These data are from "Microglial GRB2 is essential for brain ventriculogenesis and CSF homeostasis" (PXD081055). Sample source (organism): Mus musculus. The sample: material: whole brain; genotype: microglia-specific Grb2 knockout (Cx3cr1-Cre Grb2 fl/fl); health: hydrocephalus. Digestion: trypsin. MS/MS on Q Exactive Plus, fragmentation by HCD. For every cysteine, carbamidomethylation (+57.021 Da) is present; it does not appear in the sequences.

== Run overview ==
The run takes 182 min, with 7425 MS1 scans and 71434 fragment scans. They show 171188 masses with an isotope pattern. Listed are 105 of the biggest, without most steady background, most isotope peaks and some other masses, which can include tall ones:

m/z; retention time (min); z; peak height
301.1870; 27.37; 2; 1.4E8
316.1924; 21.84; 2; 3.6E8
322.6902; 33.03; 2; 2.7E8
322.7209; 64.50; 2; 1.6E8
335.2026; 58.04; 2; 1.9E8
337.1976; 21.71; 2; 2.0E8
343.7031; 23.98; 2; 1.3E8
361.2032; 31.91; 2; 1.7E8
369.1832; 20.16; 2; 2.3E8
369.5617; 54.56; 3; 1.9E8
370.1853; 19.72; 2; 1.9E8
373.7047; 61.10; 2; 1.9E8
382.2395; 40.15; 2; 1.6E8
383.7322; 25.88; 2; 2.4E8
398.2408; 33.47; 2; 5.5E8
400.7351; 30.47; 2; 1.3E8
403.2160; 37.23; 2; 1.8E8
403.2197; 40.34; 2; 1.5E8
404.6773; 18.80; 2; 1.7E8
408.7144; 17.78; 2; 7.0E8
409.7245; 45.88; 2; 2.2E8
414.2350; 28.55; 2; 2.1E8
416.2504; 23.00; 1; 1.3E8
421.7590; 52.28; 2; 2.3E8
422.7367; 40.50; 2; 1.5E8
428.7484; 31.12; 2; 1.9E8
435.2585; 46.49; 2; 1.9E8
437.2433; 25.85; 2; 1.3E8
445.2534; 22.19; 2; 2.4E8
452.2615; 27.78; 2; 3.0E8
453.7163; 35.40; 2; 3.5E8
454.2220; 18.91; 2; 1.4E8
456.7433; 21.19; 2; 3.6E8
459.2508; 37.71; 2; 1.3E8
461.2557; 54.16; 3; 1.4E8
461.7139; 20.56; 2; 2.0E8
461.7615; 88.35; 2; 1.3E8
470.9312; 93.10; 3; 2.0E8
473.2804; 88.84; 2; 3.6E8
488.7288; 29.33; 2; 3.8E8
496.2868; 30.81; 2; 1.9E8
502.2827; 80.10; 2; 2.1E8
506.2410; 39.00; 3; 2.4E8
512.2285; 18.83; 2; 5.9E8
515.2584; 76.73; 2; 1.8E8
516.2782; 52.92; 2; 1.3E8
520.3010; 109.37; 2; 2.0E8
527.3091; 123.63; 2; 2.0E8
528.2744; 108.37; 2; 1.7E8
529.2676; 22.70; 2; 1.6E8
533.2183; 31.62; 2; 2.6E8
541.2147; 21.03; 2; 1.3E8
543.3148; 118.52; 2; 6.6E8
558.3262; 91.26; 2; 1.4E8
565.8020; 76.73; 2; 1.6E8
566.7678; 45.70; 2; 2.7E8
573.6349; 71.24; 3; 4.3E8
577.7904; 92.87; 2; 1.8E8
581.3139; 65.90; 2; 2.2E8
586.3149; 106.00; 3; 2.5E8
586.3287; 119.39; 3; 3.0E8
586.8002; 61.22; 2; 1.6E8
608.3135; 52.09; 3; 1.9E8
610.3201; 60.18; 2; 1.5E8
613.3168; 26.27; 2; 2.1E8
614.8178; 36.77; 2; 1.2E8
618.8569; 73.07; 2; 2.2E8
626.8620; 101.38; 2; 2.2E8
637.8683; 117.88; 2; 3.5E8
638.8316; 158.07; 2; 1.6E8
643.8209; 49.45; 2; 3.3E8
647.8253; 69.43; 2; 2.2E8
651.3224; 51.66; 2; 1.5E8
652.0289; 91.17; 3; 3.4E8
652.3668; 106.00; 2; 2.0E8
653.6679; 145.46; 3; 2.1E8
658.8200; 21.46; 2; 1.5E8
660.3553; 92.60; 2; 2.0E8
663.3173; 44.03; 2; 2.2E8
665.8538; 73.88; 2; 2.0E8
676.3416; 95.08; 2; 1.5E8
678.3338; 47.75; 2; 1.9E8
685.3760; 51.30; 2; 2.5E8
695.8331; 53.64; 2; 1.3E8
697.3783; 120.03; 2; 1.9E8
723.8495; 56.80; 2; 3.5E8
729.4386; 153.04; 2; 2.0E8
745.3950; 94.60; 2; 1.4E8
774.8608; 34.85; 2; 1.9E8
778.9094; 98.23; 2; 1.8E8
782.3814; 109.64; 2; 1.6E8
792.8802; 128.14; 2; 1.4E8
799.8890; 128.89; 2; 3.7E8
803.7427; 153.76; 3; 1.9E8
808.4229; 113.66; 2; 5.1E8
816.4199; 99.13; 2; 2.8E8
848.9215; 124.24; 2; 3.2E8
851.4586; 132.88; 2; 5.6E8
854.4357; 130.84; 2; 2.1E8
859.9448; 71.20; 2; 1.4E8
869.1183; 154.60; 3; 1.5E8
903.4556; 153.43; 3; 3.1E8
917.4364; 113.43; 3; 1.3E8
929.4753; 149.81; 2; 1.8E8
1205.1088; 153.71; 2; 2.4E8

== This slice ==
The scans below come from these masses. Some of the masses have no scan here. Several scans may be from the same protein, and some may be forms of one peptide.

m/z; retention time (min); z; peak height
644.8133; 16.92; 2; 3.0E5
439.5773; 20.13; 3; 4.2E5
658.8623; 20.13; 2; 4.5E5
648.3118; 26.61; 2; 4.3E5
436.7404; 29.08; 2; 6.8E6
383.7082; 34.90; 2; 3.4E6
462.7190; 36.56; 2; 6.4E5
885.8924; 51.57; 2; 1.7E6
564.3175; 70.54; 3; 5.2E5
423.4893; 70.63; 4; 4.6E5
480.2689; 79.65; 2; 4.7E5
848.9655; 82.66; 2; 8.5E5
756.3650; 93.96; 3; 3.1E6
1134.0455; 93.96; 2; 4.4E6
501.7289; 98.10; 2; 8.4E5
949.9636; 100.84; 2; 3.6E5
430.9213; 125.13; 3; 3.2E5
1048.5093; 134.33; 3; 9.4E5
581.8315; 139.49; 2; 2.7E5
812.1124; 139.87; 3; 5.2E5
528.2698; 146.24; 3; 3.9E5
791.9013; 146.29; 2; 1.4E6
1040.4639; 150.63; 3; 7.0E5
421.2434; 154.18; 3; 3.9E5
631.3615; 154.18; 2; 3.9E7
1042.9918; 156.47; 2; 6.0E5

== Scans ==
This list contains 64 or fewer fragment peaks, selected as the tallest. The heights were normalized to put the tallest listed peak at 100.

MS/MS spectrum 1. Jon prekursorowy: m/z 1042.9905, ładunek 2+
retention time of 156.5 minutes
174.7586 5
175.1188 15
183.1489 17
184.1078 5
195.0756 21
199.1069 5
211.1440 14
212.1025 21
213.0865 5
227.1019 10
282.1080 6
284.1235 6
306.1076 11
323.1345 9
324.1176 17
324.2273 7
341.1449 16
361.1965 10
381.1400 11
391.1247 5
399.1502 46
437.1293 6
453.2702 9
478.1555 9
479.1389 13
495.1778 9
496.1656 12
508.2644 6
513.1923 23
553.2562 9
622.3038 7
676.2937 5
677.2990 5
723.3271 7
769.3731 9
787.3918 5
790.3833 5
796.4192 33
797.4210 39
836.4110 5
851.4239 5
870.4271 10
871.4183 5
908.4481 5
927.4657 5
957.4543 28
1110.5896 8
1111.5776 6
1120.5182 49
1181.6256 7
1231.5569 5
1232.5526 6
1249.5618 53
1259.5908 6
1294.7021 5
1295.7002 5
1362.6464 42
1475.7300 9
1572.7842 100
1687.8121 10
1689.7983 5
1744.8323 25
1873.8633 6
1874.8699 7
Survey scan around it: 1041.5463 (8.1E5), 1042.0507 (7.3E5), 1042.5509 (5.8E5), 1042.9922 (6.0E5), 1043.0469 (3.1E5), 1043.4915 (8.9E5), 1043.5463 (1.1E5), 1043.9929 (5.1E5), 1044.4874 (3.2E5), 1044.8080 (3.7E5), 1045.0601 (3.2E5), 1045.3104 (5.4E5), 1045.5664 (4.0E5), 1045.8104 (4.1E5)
Fragment matches: 175.1188 is y1 | 183.1489 is int. PL-CO | 184.1078 is a2 | 195.0756 is b2-NH3 | 199.1069 is int. PE-CO | 211.1440 is int. PL | 212.1025 is b2 | 213.0865 is int. DP | 227.1019 is int. PE | 284.1235 is int. PEG | 323.1345 is b3-H2O | 324.1176 is b3-NH3 | 324.2273 is int. PLL | 341.1449 is b3 | 361.1965 is y2 | 381.1400 is b4-NH3 | 399.1502 is int. PEGD | 453.2702 is int. PLLE | 495.1778 is b5-H2O | 496.1656 is b5-NH3 | 508.2644 is y3 | 513.1923 is b5 | 622.3038 is y4 | 723.3271 is b7 | 769.3731 is y5 | 836.4110 is b8 | 870.4271 is y6 | 957.4543 is y7 | 1120.5182 is y8 | 1231.5569 is y9-H2O | 1232.5526 is y9-H2O M+1 | 1249.5618 is y9 | 1362.6464 is y10 | 1475.7300 is y11 | 1572.7842 is y12 | 1687.8121 is y13 | 1744.8323 is y14 | 1873.8633 is y15 | 1874.8699 is y15 M+1
Assignment: NPEGDPLLEYSTFNFWR
Confidence: 0.99
Competing matches: nothing close
Source protein: Protein AF1q (Mllt11, P97783)

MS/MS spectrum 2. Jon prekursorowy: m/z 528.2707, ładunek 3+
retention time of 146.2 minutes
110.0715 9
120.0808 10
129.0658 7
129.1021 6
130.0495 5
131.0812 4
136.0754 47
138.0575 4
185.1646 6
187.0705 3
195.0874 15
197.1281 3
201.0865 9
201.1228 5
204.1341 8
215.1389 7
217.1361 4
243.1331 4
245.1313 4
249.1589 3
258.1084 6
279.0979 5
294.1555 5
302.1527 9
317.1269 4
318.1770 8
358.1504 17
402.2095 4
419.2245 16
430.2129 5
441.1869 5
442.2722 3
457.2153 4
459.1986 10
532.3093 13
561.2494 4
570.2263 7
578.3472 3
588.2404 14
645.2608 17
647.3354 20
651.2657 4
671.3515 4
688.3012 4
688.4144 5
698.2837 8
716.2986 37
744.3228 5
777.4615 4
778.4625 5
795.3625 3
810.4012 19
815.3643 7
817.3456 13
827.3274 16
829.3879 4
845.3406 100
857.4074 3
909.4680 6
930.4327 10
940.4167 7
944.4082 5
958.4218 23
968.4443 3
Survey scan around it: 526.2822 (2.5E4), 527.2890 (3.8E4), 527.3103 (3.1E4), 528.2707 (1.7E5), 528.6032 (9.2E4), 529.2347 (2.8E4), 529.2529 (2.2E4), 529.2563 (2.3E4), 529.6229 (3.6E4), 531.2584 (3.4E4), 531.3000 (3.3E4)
Fragment matches: 129.0658 is b2 | 129.1021 is y1-H2O | 136.0754 is imm(Y) | 204.1341 is y2 | 302.1527 is int. MGI | 317.1269 is b4 | 318.1770 is y3 | 419.2245 is y4 | 430.2129 is b5 | 532.3093 is y5 | 561.2494 is b6 | 647.3354 is y6 | 810.4012 is y7 | 909.4680 is y8
Assignment: GAMGIMLVYDITNGK
Confidence: 0.99
Competing matches: nothing close
Source protein: Ras-related protein Rab-10 (Rab10, P61027)

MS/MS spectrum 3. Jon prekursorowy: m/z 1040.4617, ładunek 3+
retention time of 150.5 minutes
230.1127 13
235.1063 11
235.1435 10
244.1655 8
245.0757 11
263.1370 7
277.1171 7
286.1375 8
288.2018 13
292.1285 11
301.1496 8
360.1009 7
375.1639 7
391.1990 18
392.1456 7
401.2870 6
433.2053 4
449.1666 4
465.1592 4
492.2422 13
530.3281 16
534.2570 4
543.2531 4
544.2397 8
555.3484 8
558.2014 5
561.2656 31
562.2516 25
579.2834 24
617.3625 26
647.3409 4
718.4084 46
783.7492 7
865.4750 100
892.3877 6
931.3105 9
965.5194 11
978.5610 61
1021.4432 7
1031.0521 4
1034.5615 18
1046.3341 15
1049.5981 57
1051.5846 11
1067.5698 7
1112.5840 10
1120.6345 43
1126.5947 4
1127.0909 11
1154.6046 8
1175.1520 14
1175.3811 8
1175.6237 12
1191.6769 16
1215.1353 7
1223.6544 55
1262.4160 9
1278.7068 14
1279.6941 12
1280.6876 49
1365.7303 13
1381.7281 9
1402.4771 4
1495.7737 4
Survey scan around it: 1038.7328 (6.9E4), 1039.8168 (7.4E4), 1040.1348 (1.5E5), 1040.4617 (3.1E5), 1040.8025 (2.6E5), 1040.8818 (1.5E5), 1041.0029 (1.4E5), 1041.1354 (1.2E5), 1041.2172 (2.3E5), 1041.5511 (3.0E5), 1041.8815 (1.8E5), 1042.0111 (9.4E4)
Fragment matches: no assignments
Assignment: unknown

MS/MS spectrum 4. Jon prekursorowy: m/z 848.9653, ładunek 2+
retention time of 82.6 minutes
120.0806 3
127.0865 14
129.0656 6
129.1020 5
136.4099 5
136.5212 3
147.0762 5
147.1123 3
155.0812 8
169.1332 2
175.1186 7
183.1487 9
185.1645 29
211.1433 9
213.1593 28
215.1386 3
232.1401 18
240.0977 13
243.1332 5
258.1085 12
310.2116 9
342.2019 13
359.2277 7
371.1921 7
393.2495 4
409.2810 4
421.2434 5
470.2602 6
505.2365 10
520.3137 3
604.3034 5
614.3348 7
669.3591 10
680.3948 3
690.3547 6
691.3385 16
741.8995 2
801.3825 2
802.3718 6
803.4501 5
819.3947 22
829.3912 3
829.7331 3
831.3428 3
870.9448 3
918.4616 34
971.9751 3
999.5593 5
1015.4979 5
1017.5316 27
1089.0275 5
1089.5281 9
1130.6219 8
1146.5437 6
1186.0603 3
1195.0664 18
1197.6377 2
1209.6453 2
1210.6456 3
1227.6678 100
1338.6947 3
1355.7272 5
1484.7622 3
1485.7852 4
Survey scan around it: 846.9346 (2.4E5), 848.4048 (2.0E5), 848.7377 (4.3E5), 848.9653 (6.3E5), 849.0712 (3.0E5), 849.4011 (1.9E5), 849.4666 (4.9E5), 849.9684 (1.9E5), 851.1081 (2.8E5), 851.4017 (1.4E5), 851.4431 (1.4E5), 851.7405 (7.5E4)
Fragment matches: 175.1186 is y1 | 183.1487 is int. PI-CO | 185.1645 is a2 | 211.1433 is int. PI | 213.1593 is b2 | 215.1386 is int. LE-CO | 232.1401 is y2 | 240.0977 is int. EQ-H2O | 243.1332 is int. LE | 258.1085 is int. EQ | 310.2116 is int. PIV | 342.2019 is b3 | 371.1921 is int. LEQ | 409.2810 is int. PIVV | 470.2602 is b4 | 505.2365 is y5 | 604.3034 is y6 | 614.3348 is y12(2+) | 669.3591 is y13-H2O(2+) | 680.3948 is b6 | 691.3385 is y7 | 801.3825 is y8-H2O | 802.3718 is y8-NH3 | 819.3947 is y8 | 918.4616 is y9 | 1017.5316 is y10 | 1130.6219 is y11 | 1210.6456 is y12-NH3 | 1227.6678 is y12 | 1338.6947 is y13-NH3 | 1355.7272 is y13 | 1484.7622 is y14
Assignment: VLEQPIVVQSVGTDGR
Confidence: 0.99
Competing matches: nothing close
Source protein: Large ribosomal subunit protein mL37 (Mrpl37, Q921S7)

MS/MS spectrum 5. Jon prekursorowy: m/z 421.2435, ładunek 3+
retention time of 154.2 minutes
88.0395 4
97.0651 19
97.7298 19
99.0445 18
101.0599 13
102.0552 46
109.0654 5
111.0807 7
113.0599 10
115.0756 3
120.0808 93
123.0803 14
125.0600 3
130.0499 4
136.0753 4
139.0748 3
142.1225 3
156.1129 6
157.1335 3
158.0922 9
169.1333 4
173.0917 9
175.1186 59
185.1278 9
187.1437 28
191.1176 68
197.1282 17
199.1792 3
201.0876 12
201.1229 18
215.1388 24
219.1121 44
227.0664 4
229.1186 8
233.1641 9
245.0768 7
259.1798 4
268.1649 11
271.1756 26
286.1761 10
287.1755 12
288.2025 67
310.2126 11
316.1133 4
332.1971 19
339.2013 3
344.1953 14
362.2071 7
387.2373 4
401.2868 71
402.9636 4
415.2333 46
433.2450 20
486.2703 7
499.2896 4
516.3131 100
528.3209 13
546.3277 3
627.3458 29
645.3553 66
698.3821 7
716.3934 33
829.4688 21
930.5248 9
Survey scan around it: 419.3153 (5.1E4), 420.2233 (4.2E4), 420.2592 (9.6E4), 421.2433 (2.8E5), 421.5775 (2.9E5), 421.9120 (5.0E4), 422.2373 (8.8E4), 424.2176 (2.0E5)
Fragment matches: 88.0395 is imm(D) | 102.0552 is imm(E) | 120.0808 is imm(F) | 157.1335 is int. LA-CO | 158.0922 is y1-NH3 | 173.0917 is int. AE-CO | 175.1186 is y1 | 185.1278 is int. LA | 187.1437 is int. LT-CO | 191.1176 is a2 | 197.1282 is int. LT-H2O | 201.0876 is int. AE | 201.1229 is int. DI-CO | 215.1388 is int. LT | 219.1121 is b2 | 227.0664 is int. ED-H2O | 229.1186 is int. DI | 245.0768 is int. ED | 268.1649 is int. TLA-H2O | 271.1756 is y2-NH3 | 286.1761 is int. TLA | 288.2025 is y2 | 316.1133 is int. AED | 332.1971 is b3 | 344.1953 is int. FLT-H2O | 362.2071 is int. FLT | 401.2868 is y3 | 433.2450 is b4 | 499.2896 is y4-NH3 | 516.3131 is y4 | 528.3209 is b5-H2O | 546.3277 is b5 | 627.3458 is y5-H2O | 645.3553 is y5 | 698.3821 is y6-H2O | 716.3934 is y6 | 829.4688 is y7 | 930.5248 is y8
Assignment: AFLTLAEDILR
Confidence: 0.99
Competing matches: nothing close
Source protein: Ras-related protein Rab-10 (Rab10, P61027)

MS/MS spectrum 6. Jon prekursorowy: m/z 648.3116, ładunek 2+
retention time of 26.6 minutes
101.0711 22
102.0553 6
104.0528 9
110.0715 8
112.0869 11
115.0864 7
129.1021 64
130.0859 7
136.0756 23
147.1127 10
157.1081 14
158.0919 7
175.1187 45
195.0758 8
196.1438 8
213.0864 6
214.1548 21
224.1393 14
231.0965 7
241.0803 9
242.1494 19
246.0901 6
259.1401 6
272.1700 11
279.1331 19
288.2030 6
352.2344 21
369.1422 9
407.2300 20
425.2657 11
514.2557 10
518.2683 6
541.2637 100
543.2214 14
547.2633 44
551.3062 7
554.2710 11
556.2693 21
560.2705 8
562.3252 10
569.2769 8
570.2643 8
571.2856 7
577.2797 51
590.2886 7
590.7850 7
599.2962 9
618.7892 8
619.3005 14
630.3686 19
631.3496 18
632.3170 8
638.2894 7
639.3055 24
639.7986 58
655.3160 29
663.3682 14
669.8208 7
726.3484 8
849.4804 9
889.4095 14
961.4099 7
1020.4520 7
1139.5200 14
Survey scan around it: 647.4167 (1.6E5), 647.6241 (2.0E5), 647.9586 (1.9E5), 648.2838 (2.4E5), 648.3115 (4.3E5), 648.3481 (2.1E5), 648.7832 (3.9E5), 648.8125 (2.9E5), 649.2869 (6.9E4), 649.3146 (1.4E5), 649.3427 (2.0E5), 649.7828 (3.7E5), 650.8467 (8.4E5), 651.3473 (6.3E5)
Fragment matches: 101.0711 is imm(Q) | 104.0528 is imm(M) | 112.0869 is imm(R-NH3) | 136.0756 is imm(Y) | 157.1081 is y1-H2O | 158.0919 is y1-NH3 | 175.1187 is y1 | 259.1401 is y2-NH3 | 570.2643 is y4 | 638.2894 is b6-NH3 | 639.3055 is precursor-H2O(2+) | 639.7986 is precursor-NH3(2+) | 655.3160 is b6 | 726.3484 is b7 | 889.4095 is b8 | 1020.4520 is b9 | 1139.5200 is y10
Assignment: RPQSADAYMTR
Confidence: 0.99
Competing matches: nothing close
Source protein: WD repeat-containing protein 47 (Wdr47, Q8CGF6)

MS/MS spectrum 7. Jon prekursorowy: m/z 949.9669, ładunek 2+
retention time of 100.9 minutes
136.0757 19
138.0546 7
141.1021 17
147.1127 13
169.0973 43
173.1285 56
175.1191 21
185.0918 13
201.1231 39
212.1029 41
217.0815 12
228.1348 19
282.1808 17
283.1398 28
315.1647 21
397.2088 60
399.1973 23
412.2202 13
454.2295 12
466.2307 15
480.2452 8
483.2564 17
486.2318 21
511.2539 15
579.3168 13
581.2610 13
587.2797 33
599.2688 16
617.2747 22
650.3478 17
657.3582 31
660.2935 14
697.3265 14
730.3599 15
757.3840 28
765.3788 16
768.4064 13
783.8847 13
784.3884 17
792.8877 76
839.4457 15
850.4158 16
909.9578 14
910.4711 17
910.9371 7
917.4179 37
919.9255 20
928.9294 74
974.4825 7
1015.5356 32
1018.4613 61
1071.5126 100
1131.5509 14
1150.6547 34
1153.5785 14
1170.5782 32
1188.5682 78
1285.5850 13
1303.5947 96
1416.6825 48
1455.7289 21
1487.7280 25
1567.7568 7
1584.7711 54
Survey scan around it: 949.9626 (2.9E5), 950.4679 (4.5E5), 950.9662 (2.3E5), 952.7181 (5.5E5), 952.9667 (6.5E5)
Fragment matches: 141.1021 is int. PA-CO | 147.1127 is y1 | 169.0973 is int. PA | 173.1285 is a2 | 201.1231 is b2 | 212.1029 is int. NP | 228.1348 is int. LN | 282.1808 is int. PAL | 283.1398 is int. NPA | 315.1647 is b3 | 397.2088 is int. PALD | 399.1973 is y3 | 412.2202 is b4 | 454.2295 is int. PALDG | 466.2307 is b5-NH3 | 483.2564 is b5 | 486.2318 is y4 | 579.3168 is b6-NH3 | 587.2797 is y5 | 757.3840 is y7 | 783.8847 is y15-H2O(2+) | 784.3884 is y15-H2O(2+) M+1 | 792.8877 is y15(2+) | 917.4179 is y8 | 1018.4613 is y9 | 1131.5509 is y10 | 1188.5682 is y11 | 1285.5850 is y12-H2O | 1303.5947 is y12 | 1416.6825 is y13 | 1487.7280 is y14 | 1567.7568 is y15-NH3 | 1584.7711 is y15
Assignment: SLNPALDGLTCGLTSHDK
Confidence: 0.99
Competing matches: nothing close
Source protein: WD repeat-containing protein 47 (Wdr47, Q8CGF6)

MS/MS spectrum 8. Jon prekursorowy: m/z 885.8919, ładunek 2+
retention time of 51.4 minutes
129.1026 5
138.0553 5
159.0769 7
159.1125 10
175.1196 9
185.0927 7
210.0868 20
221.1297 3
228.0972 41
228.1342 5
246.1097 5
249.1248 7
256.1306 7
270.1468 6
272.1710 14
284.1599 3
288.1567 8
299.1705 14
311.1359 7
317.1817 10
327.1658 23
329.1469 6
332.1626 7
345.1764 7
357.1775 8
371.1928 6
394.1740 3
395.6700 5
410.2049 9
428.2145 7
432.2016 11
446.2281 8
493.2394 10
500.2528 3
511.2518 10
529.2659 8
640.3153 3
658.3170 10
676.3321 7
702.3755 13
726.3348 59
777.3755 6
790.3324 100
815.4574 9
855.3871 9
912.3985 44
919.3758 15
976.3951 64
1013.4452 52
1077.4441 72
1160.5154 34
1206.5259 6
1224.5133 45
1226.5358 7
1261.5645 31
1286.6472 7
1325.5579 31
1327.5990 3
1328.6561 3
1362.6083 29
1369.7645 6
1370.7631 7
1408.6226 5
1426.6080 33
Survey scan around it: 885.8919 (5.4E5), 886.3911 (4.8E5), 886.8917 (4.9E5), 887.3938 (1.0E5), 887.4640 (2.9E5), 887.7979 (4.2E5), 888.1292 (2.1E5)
Fragment matches: 159.0769 is b2 | 175.1196 is y1 | 221.1297 is int. TF-CO | 228.0972 is b3-H2O | 246.1097 is b3 | 249.1248 is int. TF | 270.1468 is int. SVT-H2O | 272.1710 is y2 | 288.1567 is int. SVT | 317.1817 is a4 | 327.1658 is b4-H2O | 345.1764 is b4 | 428.2145 is b5-H2O | 432.2016 is y3 | 446.2281 is b5 | 529.2659 is b6-H2O | 676.3321 is b7-H2O | 726.3348 is y6-CH4SO | 777.3755 is b8-H2O | 790.3324 is y6 | 912.3985 is y8-CH4SO | 919.3758 is y7 | 976.3951 is y8 | 1013.4452 is y9-CH4SO | 1077.4441 is y9 | 1160.5154 is y10-CH4SO | 1224.5133 is y10 | 1261.5645 is y11-CH4SO | 1325.5579 is y11 | 1362.6083 is y12-CH4SO | 1426.6080 is y12
Assignment: ASSVTTFTGEPNM(ox)CPR
Confidence: 0.99
Competing matches: nothing close
Source protein: Cysteine-rich protein 2 (Crip2, Q9DCT8)

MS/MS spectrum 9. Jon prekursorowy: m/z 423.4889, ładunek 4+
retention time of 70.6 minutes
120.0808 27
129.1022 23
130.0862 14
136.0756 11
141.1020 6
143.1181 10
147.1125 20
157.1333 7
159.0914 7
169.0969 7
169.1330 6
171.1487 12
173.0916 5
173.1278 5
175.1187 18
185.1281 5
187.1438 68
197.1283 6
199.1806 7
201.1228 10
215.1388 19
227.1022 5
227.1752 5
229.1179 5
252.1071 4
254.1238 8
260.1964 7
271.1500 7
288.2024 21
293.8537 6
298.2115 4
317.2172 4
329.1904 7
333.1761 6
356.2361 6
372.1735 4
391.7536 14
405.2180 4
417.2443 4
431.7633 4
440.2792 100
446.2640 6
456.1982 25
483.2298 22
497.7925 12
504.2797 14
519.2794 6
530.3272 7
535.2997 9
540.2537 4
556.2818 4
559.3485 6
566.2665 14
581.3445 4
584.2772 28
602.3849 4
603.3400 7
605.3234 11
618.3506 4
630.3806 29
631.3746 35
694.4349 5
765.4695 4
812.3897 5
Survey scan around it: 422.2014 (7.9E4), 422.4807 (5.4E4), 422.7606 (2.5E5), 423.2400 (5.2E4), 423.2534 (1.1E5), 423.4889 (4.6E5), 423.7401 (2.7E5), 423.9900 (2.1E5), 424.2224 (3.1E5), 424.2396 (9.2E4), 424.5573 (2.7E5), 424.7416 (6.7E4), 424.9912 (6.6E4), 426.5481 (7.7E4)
Fragment matches: 175.1187 is y1 | 254.1238 is b2-NH3 | 271.1500 is b2 | 293.8537 is y8(3+) | 298.2115 is int. ALL | 329.1904 is y3 | 356.2361 is y6(2+) | 391.7536 is y7(2+) | 431.7633 is y8-NH3(2+) | 440.2792 is y8(2+) | 483.2298 is b4 | 497.7925 is y9(2+) | 556.2818 is a5 | 566.2665 is b5-H2O | 581.3445 is y5-NH3 | 584.2772 is b5 | 694.4349 is y6-NH3 | 765.4695 is y7-NH3 | 812.3897 is b7
Assignment: NRPDTLDPALLRPGR
Confidence: 0.99
Competing matches: nothing close
Source protein: 26S proteasome regulatory subunit 10B (Psmc6, P62334)

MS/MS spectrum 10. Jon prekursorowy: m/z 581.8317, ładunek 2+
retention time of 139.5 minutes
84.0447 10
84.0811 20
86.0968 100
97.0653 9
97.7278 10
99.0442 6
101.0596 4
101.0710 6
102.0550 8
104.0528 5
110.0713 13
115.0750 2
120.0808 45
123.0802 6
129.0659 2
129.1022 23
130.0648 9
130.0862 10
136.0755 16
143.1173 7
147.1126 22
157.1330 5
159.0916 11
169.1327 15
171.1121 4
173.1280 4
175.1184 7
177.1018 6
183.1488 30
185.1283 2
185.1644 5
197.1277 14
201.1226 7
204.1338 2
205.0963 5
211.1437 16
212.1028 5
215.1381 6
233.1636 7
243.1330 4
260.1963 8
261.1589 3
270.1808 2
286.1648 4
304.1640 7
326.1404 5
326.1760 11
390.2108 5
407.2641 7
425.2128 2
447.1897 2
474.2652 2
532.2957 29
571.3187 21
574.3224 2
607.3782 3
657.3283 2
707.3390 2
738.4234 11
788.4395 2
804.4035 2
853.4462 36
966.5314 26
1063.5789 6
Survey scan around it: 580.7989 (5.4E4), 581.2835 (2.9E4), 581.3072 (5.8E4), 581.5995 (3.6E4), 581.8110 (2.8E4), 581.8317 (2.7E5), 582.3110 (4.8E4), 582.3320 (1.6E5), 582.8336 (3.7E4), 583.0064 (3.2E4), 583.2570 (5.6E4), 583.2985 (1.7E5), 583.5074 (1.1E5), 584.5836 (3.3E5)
Fragment matches: 84.0811 is imm(K-NH3) | 86.0968 is imm(L/I) | 104.0528 is imm(M) | 120.0808 is imm(F) | 129.1022 is y1-H2O | 130.0862 is y1-NH3 | 147.1126 is y1 | 169.1327 is a2 | 173.1280 is int. SL-CO | 183.1488 is int. PL-CO | 197.1277 is b2 | 201.1226 is int. SL | 211.1437 is int. PL | 233.1636 is int. LF-CO | 260.1963 is y2 | 261.1589 is int. LF | 407.2641 is y3 | 447.1897 is int. LDMS | 532.2957 is y9(2+) | 607.3782 is y5 | 657.3283 is int. PLDMSL | 738.4234 is y6 | 853.4462 is y7 | 966.5314 is y8 | 1063.5789 is y9
Assignment: VPLDMSLFLK
Confidence: 0.99
Competing matches: nothing close
Source protein: Unconventional myosin-Va (Myo5a, Q99104)

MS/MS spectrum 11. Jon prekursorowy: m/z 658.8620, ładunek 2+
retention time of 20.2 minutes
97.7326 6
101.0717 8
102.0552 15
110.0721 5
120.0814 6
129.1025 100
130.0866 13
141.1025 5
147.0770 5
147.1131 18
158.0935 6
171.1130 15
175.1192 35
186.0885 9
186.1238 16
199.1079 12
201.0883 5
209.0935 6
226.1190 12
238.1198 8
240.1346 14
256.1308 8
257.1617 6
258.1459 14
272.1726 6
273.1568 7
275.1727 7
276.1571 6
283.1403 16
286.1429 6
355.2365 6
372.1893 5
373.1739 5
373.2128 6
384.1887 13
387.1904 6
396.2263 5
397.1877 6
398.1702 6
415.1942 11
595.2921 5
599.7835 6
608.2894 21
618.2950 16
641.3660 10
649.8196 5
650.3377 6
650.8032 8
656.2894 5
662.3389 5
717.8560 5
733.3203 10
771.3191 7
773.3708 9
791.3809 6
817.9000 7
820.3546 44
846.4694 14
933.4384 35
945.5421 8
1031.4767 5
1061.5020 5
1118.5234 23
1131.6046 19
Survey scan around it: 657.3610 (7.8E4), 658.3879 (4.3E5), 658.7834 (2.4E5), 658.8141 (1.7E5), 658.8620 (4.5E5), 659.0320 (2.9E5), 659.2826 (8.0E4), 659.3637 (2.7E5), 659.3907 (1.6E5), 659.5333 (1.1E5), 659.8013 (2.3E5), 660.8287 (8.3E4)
Fragment matches: 101.0717 is imm(Q) | 102.0552 is imm(E) | 129.1025 is y1-H2O | 130.0866 is y1-NH3 | 147.1131 is y1 | 186.1238 is b2 | 226.1190 is b3-NH3 | 257.1617 is y2-H2O | 258.1459 is y2-NH3 | 275.1727 is y2 | 372.1893 is b4 | 373.2128 is y6(2+) | 846.4694 is y7 | 945.5421 is y8 | 1131.6046 is y10
Assignment: GKGEVTQQTIQK
Confidence: 0.99
Competing matches: nothing close
Source protein: Calcium-responsive transactivator (Ss18l1, Q8BW22)

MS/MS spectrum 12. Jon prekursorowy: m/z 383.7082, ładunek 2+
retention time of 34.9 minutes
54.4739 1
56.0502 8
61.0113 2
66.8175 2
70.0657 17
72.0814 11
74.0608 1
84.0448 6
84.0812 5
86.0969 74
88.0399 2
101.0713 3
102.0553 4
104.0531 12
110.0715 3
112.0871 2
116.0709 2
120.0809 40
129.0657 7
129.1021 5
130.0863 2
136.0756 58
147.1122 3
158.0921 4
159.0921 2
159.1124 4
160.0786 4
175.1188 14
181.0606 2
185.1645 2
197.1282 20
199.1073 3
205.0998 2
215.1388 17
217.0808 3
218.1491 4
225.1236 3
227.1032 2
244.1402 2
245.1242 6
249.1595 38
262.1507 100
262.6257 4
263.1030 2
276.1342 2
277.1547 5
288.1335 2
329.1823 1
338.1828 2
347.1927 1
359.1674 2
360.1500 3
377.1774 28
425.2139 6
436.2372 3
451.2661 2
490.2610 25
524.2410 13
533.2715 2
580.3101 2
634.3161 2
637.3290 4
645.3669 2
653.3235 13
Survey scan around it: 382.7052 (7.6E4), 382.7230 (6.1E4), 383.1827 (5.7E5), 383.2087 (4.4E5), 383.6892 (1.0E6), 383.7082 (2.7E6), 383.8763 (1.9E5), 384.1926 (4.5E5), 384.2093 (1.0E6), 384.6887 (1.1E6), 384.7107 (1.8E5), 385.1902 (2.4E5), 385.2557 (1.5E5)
Fragment matches: no assignments
Assignment: none found

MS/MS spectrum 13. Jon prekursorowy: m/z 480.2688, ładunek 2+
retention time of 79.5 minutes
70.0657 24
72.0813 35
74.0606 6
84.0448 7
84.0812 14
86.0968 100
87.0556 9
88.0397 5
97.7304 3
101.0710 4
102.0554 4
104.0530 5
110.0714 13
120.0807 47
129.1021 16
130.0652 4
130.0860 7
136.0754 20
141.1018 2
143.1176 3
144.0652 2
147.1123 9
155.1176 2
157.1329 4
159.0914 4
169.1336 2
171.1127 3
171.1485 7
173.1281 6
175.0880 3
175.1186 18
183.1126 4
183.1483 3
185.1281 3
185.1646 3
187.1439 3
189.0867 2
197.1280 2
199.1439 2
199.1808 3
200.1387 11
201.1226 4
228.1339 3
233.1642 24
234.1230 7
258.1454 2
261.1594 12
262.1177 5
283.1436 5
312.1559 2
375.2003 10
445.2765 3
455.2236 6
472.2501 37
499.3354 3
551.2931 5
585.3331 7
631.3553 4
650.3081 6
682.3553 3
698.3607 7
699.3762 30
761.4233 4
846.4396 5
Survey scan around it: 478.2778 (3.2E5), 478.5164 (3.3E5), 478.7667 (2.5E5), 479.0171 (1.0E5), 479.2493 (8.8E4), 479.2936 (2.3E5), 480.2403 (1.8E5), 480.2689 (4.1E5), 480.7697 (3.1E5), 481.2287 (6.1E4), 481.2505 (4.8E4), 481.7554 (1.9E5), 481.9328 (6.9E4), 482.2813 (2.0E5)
Fragment matches: 70.0657 is imm(P) | 84.0448 is imm(E-H2O) | 86.0968 is imm(L/I) | 87.0556 is imm(N) | 102.0554 is imm(E) | 120.0807 is imm(F) | 175.1186 is y1 | 200.1387 is int. NI-CO | 228.1339 is int. NI | 233.1642 is a2 | 234.1230 is int. FN-CO | 261.1594 is b2 | 262.1177 is int. FN | 375.2003 is b3 | 455.2236 is y4-NH3 | 472.2501 is y4 | 585.3331 is b5 | 682.3553 is y6-NH3 | 699.3762 is y6 | 846.4396 is y7
Assignment: LFNIPAER
Confidence: 0.99
Competing matches: nothing close
Source protein: Ubiquitin carboxyl-terminal hydrolase 4 (Usp4, P35123)

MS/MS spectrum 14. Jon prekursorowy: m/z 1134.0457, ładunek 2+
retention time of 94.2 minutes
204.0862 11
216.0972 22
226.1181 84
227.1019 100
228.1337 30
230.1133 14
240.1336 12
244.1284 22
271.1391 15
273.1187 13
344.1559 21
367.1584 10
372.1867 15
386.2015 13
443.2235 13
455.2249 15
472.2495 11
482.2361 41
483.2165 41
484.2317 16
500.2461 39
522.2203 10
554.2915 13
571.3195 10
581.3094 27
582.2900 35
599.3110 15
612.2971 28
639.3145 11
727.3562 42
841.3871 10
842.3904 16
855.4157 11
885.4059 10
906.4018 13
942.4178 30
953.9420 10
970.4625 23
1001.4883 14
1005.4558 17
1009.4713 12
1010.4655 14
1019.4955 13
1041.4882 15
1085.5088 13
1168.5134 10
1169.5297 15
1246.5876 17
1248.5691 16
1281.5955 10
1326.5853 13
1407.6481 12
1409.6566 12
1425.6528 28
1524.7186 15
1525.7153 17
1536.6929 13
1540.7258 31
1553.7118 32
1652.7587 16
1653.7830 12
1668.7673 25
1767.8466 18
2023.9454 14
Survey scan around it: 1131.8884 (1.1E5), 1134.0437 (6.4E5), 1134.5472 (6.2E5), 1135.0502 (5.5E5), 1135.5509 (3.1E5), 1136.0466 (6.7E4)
Fragment matches: 216.0972 is int. NT | 226.1181 is y2-H2O | 227.1019 is y2-NH3 | 228.1337 is int. VQ | 230.1133 is int. TGA | 244.1284 is y2 | 271.1391 is b3 | 273.1187 is int. NTG | 344.1559 is int. NTGA | 372.1867 is b4 | 386.2015 is int. GTVQ | 472.2495 is a6 | 482.2361 is b6-H2O | 483.2165 is b6-NH3 | 484.2317 is y5-NH3 | 500.2461 is b6 | 522.2203 is int. YDKD | 571.3195 is a7 | 581.3094 is b7-H2O | 582.2900 is b7-NH3 | 599.3110 is b7 | 612.2971 is y6-H2O | 639.3145 is b8-NH3 | 727.3562 is y7 | 842.3904 is y8 | 953.9420 is b19-H2O(2+) | 1001.4883 is b11-H2O | 1085.5088 is y10 | 1248.5691 is y11 | 1524.7186 is y13 | 1525.7153 is y13 M+1 | 1540.7258 is b15 | 1668.7673 is y15 | 1767.8466 is y16 | 2023.9454 is b20
Assignment: GVNTGAVGSYIYDKDPEGTVQP
Confidence: 0.90
Competing matches: nothing close
Source protein: Cysteine-rich protein 2 (Crip2, Q9DCT8)

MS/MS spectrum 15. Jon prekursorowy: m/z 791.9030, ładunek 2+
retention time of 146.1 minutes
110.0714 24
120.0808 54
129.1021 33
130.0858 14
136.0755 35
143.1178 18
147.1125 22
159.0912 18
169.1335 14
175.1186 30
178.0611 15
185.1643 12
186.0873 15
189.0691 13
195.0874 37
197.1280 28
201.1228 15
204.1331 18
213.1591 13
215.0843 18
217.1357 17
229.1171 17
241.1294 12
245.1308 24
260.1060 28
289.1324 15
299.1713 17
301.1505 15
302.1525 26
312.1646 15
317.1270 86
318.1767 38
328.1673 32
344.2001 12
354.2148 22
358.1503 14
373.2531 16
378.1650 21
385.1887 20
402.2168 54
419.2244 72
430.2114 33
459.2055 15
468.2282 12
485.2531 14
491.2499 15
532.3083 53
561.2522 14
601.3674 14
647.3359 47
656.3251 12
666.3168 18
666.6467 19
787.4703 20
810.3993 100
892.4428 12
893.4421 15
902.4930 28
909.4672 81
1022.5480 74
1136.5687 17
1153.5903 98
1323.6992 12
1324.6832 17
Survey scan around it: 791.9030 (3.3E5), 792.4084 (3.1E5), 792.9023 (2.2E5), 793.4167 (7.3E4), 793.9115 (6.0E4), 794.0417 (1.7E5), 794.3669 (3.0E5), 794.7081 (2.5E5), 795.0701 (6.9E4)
The same neutral mass as scan 2, in a different charge state and at about the same time. Recurring here: scan 2's b6, y2, y3, y4, y5, y6, y7 and y8.
Fragment matches: 129.1021 is y1-H2O | 130.0858 is y1-NH3 | 136.0755 is imm(Y) | 147.1125 is y1 | 185.1643 is int. LV-CO | 189.0691 is int. MG | 201.1228 is int. DI-CO | 204.1331 is y2 | 213.1591 is int. LV | 217.1357 is int. IM-CO | 229.1171 is int. DI | 245.1308 is int. IM | 260.1060 is b3 | 289.1324 is a4 | 301.1505 is y3-NH3 | 302.1525 is int. MGI | 317.1270 is b4 | 318.1767 is y3 | 344.2001 is int. MLV | 378.1650 is int. VYD | 402.2168 is a5 | 419.2244 is y4 | 430.2114 is b5 | 491.2499 is int. LVYD | 532.3083 is y5 | 561.2522 is b6 | 647.3359 is y6 | 656.3251 is b7-H2O | 810.3993 is y7 | 892.4428 is y8-NH3 | 909.4672 is y8 | 1022.5480 is y9 | 1136.5687 is y10-NH3 | 1153.5903 is y10 | 1323.6992 is y12
Assignment: GAMGIMLVYDITNGK
Confidence: 0.99
Competing matches: nothing close
Source protein: Ras-related protein Rab-10 (Rab10, P61027)

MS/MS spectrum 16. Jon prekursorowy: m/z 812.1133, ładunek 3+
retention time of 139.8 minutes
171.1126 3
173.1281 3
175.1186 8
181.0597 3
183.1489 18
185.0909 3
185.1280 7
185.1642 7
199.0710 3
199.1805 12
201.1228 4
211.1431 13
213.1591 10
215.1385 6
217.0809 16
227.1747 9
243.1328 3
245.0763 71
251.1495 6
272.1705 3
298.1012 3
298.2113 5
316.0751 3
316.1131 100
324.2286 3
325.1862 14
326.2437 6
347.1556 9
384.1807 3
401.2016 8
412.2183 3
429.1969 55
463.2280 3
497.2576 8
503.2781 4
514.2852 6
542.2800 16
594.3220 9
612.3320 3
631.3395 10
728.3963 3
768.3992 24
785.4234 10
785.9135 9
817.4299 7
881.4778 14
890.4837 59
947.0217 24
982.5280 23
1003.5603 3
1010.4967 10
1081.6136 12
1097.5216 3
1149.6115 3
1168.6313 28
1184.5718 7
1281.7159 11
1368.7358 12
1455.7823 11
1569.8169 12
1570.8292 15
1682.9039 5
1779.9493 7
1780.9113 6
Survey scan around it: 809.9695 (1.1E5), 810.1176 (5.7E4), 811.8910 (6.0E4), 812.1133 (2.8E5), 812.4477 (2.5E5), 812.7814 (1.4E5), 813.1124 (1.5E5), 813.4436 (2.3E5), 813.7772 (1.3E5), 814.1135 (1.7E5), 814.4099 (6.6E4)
Fragment matches: 173.1281 is int. SL-CO | 183.1489 is int. LP-CO | 185.1280 is int. AL | 199.1805 is int. LI-CO | 201.1228 is int. SL | 211.1431 is int. LP | 215.1385 is int. TL | 217.0809 is a2 | 227.1747 is int. LI | 245.0763 is b2 | 251.1495 is int. LH | 298.1012 is b3-H2O | 298.2113 is int. ALI | 316.1131 is b3 | 324.2286 is int. ILP | 325.1862 is int. PIN | 401.2016 is a4 | 412.2183 is int. PINS | 429.1969 is b4 | 503.2781 is y4 | 514.2852 is a5 | 542.2800 is b5 | 612.3320 is int. PINSSL | 631.3395 is y5 | 728.3963 is y13(2+) | 768.3992 is y6 | 785.4234 is y14(2+) | 881.4778 is y7 | 890.4837 is y16(2+) | 947.0217 is y17(2+) | 982.5280 is y8 | 1003.5603 is y18(2+) | 1168.6313 is y10 | 1281.7159 is y11 | 1368.7358 is y12 | 1455.7823 is y13 | 1569.8169 is y14 | 1570.8292 is y14 M+1 | 1682.9039 is y15 | 1779.9493 is y16
Assignment: DEALILPINSSLSVTLHQDQLK
Confidence: 0.99
Competing matches: nothing close
Source protein: Diphosphomevalonate decarboxylase (Mvd, Q99JF5)

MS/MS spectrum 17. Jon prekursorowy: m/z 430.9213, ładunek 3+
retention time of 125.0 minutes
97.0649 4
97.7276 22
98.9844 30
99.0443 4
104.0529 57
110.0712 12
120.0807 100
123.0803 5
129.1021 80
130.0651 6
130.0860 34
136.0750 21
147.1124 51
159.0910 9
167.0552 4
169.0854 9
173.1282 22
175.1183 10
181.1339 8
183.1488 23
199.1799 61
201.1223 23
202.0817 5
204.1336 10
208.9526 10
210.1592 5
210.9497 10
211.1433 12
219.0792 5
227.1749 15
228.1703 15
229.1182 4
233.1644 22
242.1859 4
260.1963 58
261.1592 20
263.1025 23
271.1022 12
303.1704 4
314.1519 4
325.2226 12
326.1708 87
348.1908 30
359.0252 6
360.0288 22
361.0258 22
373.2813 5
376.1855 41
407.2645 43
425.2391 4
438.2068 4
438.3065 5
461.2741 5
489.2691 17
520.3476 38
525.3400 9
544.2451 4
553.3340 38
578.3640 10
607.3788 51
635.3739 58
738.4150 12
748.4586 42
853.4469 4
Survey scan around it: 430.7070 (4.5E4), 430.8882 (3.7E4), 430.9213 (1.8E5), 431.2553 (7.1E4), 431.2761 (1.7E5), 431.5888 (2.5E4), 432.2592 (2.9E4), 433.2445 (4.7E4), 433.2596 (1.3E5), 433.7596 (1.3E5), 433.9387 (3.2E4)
Against scan 10, this peptide measures about 128.09 Da heavier. Recurring here: that scan's y1, y2, y3, y5, y6 and y7. Shifted by that mass: that scan's b2 to 325.2226 (b3 here).
Fragment matches: 104.0529 is imm(M) | 120.0807 is imm(F) | 129.1021 is y1-H2O | 130.0860 is y1-NH3 | 147.1124 is y1 | 204.1336 is y3(2+) | 210.1592 is b2-H2O | 211.1433 is b2-NH3 | 228.1703 is b2 | 242.1859 is y2-H2O | 260.1963 is y2 | 325.2226 is b3 | 326.1708 is int. PLD | 348.1908 is int. SLF | 407.2645 is y3 | 425.2391 is int. VPLD | 438.3065 is b4 | 461.2741 is int. SLFL | 520.3476 is y4 | 525.3400 is a5 | 544.2451 is int. PLDMS | 553.3340 is b5 | 607.3788 is y5 | 738.4150 is y6 | 853.4469 is y7
Assignment: KVPLDMSLFLK
Confidence: 0.99
Competing matches: nothing close
Source protein: Unconventional myosin-Va (Myo5a, Q99104)

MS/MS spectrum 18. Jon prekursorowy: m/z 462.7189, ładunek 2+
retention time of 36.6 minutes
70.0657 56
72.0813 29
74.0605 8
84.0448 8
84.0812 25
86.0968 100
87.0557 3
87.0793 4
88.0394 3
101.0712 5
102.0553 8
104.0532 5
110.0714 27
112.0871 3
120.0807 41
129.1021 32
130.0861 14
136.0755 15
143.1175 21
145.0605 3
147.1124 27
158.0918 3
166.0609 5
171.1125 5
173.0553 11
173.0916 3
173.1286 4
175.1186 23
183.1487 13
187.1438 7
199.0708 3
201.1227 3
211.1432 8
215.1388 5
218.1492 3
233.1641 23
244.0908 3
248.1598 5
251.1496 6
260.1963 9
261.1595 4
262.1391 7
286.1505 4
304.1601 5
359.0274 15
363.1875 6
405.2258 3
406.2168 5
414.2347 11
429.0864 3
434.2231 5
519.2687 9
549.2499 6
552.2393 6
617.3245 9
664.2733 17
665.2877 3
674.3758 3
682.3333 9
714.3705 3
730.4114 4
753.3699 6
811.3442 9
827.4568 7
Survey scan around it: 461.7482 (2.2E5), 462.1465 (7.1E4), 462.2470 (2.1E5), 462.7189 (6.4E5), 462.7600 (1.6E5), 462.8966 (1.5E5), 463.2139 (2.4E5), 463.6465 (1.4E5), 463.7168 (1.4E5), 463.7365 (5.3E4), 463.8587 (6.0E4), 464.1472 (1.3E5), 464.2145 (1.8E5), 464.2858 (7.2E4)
Fragment matches: 74.0605 is imm(T) | 84.0812 is imm(K-NH3) | 86.0968 is imm(L/I) | 88.0394 is imm(D) | 120.0807 is imm(F) | 129.1021 is y1-H2O | 130.0861 is y1-NH3 | 147.1124 is y1 | 233.1641 is a2 | 261.1595 is b2 | 262.1391 is y2 | 363.1875 is y3 | 434.2231 is y4 | 549.2499 is y5 | 664.2733 is y6 | 811.3442 is y7
Assignment: LFDDATDK
Confidence: 0.99
Competing matches: nothing close
Source protein: Brefeldin A-inhibited guanine nucleotide-exchange protein 3 (Arfgef3, Q3UGY8)

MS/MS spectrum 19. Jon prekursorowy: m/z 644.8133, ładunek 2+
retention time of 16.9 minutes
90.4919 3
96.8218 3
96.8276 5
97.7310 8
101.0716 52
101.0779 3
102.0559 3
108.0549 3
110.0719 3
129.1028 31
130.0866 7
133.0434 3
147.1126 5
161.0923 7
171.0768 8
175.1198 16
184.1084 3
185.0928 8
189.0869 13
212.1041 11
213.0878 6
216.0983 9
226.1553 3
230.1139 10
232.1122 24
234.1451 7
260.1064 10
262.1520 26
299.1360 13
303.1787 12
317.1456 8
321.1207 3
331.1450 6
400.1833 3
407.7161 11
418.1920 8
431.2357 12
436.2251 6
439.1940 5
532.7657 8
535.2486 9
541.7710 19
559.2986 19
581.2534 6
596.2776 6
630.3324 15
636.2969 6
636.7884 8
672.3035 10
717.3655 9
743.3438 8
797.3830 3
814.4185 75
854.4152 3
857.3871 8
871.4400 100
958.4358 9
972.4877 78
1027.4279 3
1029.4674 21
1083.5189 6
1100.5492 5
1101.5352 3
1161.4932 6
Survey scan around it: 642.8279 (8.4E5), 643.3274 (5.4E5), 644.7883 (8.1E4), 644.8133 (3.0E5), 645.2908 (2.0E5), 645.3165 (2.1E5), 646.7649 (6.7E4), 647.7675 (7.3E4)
Fragment matches: 101.0716 is imm(Q) | 161.0923 is a2 | 171.0768 is b2-H2O | 175.1198 is y1 | 185.0928 is int. PS | 189.0869 is b2 | 212.1041 is int. QT-H2O | 216.0983 is int. SQ | 230.1139 is int. QT | 299.1360 is b3-H2O | 303.1787 is y2 | 317.1456 is b3 | 400.1833 is b4-H2O | 407.7161 is y7(2+) | 418.1920 is b4 | 431.2357 is y3 | 436.2251 is y8(2+) | 541.7710 is y10-H2O(2+) | 559.2986 is y4 | 630.3324 is y5 | 636.2969 is precursor-NH3(2+) | 717.3655 is y6 | 797.3830 is y7-NH3 | 814.4185 is y7 | 854.4152 is y8-NH3 | 871.4400 is y8 | 972.4877 is y9 | 1083.5189 is y10-NH3 | 1100.5492 is y10
Assignment: TSQTGPSAQQQR
Confidence: 0.99
Competing matches: nothing close
Source protein: Calcium-responsive transactivator (Ss18l1, Q8BW22)

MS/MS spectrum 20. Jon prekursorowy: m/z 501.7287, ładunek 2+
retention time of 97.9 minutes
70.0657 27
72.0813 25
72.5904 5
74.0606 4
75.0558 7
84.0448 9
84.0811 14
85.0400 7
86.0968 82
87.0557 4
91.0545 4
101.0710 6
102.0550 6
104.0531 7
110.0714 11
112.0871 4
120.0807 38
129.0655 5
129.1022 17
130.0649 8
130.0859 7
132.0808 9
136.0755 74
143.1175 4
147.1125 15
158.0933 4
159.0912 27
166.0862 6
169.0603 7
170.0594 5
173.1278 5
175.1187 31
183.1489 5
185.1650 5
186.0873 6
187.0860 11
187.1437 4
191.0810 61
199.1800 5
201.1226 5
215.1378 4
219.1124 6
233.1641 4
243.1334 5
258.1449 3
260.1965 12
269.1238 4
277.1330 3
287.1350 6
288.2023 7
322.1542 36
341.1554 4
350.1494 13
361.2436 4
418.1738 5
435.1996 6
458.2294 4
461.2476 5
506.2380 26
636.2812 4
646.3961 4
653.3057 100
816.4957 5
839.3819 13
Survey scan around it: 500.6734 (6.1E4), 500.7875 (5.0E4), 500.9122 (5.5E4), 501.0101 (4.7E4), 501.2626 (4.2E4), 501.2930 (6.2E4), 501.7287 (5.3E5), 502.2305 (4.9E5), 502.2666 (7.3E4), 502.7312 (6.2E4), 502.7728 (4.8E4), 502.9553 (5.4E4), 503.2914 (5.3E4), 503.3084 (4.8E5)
Fragment matches: 84.0448 is imm(E-H2O) | 102.0550 is imm(E) | 104.0531 is imm(M) | 112.0871 is imm(R-NH3) | 120.0807 is imm(F) | 136.0755 is imm(Y) | 158.0933 is y1-NH3 | 159.0912 is imm(W) | 175.1187 is y1 | 219.1124 is int. FA | 287.1350 is y2-NH3 | 322.1542 is a2 | 350.1494 is b2 | 418.1738 is y3-NH3 | 435.1996 is y3 | 506.2380 is y4 | 636.2812 is y5-NH3 | 653.3057 is y5 | 839.3819 is y6
Assignment: YWFAMER
Confidence: 0.99
Competing matches: nothing close
Source protein: V-type proton ATPase subunit S1 (Atp6ap1, Q9R1Q9)

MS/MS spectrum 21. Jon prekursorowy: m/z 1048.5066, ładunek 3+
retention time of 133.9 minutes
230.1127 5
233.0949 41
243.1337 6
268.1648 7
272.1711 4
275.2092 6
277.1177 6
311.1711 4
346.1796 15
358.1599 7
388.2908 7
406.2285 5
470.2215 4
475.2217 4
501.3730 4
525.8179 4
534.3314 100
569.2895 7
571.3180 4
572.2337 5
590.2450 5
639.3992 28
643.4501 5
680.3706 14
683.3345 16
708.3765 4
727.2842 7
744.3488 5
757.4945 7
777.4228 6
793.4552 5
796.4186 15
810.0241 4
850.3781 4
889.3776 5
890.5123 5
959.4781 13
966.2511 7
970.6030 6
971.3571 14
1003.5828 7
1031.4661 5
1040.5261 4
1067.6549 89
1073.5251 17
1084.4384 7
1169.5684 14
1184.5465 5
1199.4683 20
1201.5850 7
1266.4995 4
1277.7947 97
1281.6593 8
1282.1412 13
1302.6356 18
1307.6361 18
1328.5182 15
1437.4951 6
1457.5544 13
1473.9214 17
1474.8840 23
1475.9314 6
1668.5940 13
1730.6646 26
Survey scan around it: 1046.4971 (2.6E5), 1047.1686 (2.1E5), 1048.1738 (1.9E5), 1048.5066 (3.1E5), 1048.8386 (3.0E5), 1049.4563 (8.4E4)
Fragment matches: no assignments
Assignment: not identified

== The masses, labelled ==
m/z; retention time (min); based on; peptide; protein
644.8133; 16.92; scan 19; TSQTGPSAQQQR; Ss18l1
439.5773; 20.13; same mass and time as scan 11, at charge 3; GKGEVTQQTIQK; Ss18l1
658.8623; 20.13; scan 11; GKGEVTQQTIQK; Ss18l1
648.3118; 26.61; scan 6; RPQSADAYMTR; Wdr47
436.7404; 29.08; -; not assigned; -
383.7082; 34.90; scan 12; not assigned; -
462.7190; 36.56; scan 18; LFDDATDK; Arfgef3
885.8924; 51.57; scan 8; ASSVTTFTGEPNM(ox)CPR; Crip2
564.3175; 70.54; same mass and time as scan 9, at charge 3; NRPDTLDPALLRPGR; Psmc6
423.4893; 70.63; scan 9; NRPDTLDPALLRPGR; Psmc6
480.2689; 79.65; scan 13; LFNIPAER; Usp4
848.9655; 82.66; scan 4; VLEQPIVVQSVGTDGR; Mrpl37
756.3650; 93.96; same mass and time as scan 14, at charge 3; GVNTGAVGSYIYDKDPEGTVQP; Crip2
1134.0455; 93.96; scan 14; GVNTGAVGSYIYDKDPEGTVQP; Crip2
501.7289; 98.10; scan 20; YWFAMER; Atp6ap1
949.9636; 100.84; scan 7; SLNPALDGLTCGLTSHDK; Wdr47
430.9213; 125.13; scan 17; KVPLDMSLFLK; Myo5a
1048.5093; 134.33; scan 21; not assigned; -
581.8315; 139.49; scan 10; VPLDMSLFLK; Myo5a
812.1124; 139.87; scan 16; DEALILPINSSLSVTLHQDQLK; Mvd
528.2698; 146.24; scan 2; GAMGIMLVYDITNGK; Rab10
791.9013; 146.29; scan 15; GAMGIMLVYDITNGK; Rab10
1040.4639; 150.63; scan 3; not assigned; -
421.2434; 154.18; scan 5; AFLTLAEDILR; Rab10
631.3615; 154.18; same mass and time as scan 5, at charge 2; AFLTLAEDILR; Rab10
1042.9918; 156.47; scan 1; NPEGDPLLEYSTFNFWR; Mllt11

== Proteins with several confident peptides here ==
- Scans 2, 5 and 15: 2 peptides of Ras-related protein Rab-10 (Rab10, P61027). These scans cover residues 81-95 and 162-172 of its 200 residues.
- Scans 6 and 7: 2 peptides of WD repeat-containing protein 47 (Wdr47, Q8CGF6). These scans cover residues 301-329 of its 920 residues.
- Scans 8 and 14: 2 peptides of Cysteine-rich protein 2 (Crip2, Q9DCT8). These scans cover residues 113-128 and 187-208 of its 208 residues.
- Scans 10 and 17: 2 peptides of Unconventional myosin-Va (Myo5a, Q99104). These scans cover residues 1147-1157 of its 1853 residues.
- Scans 11 and 19: 2 peptides of Calcium-responsive transactivator (Ss18l1, Q8BW22). These scans cover residues 12-23 and 377-388 of its 402 residues.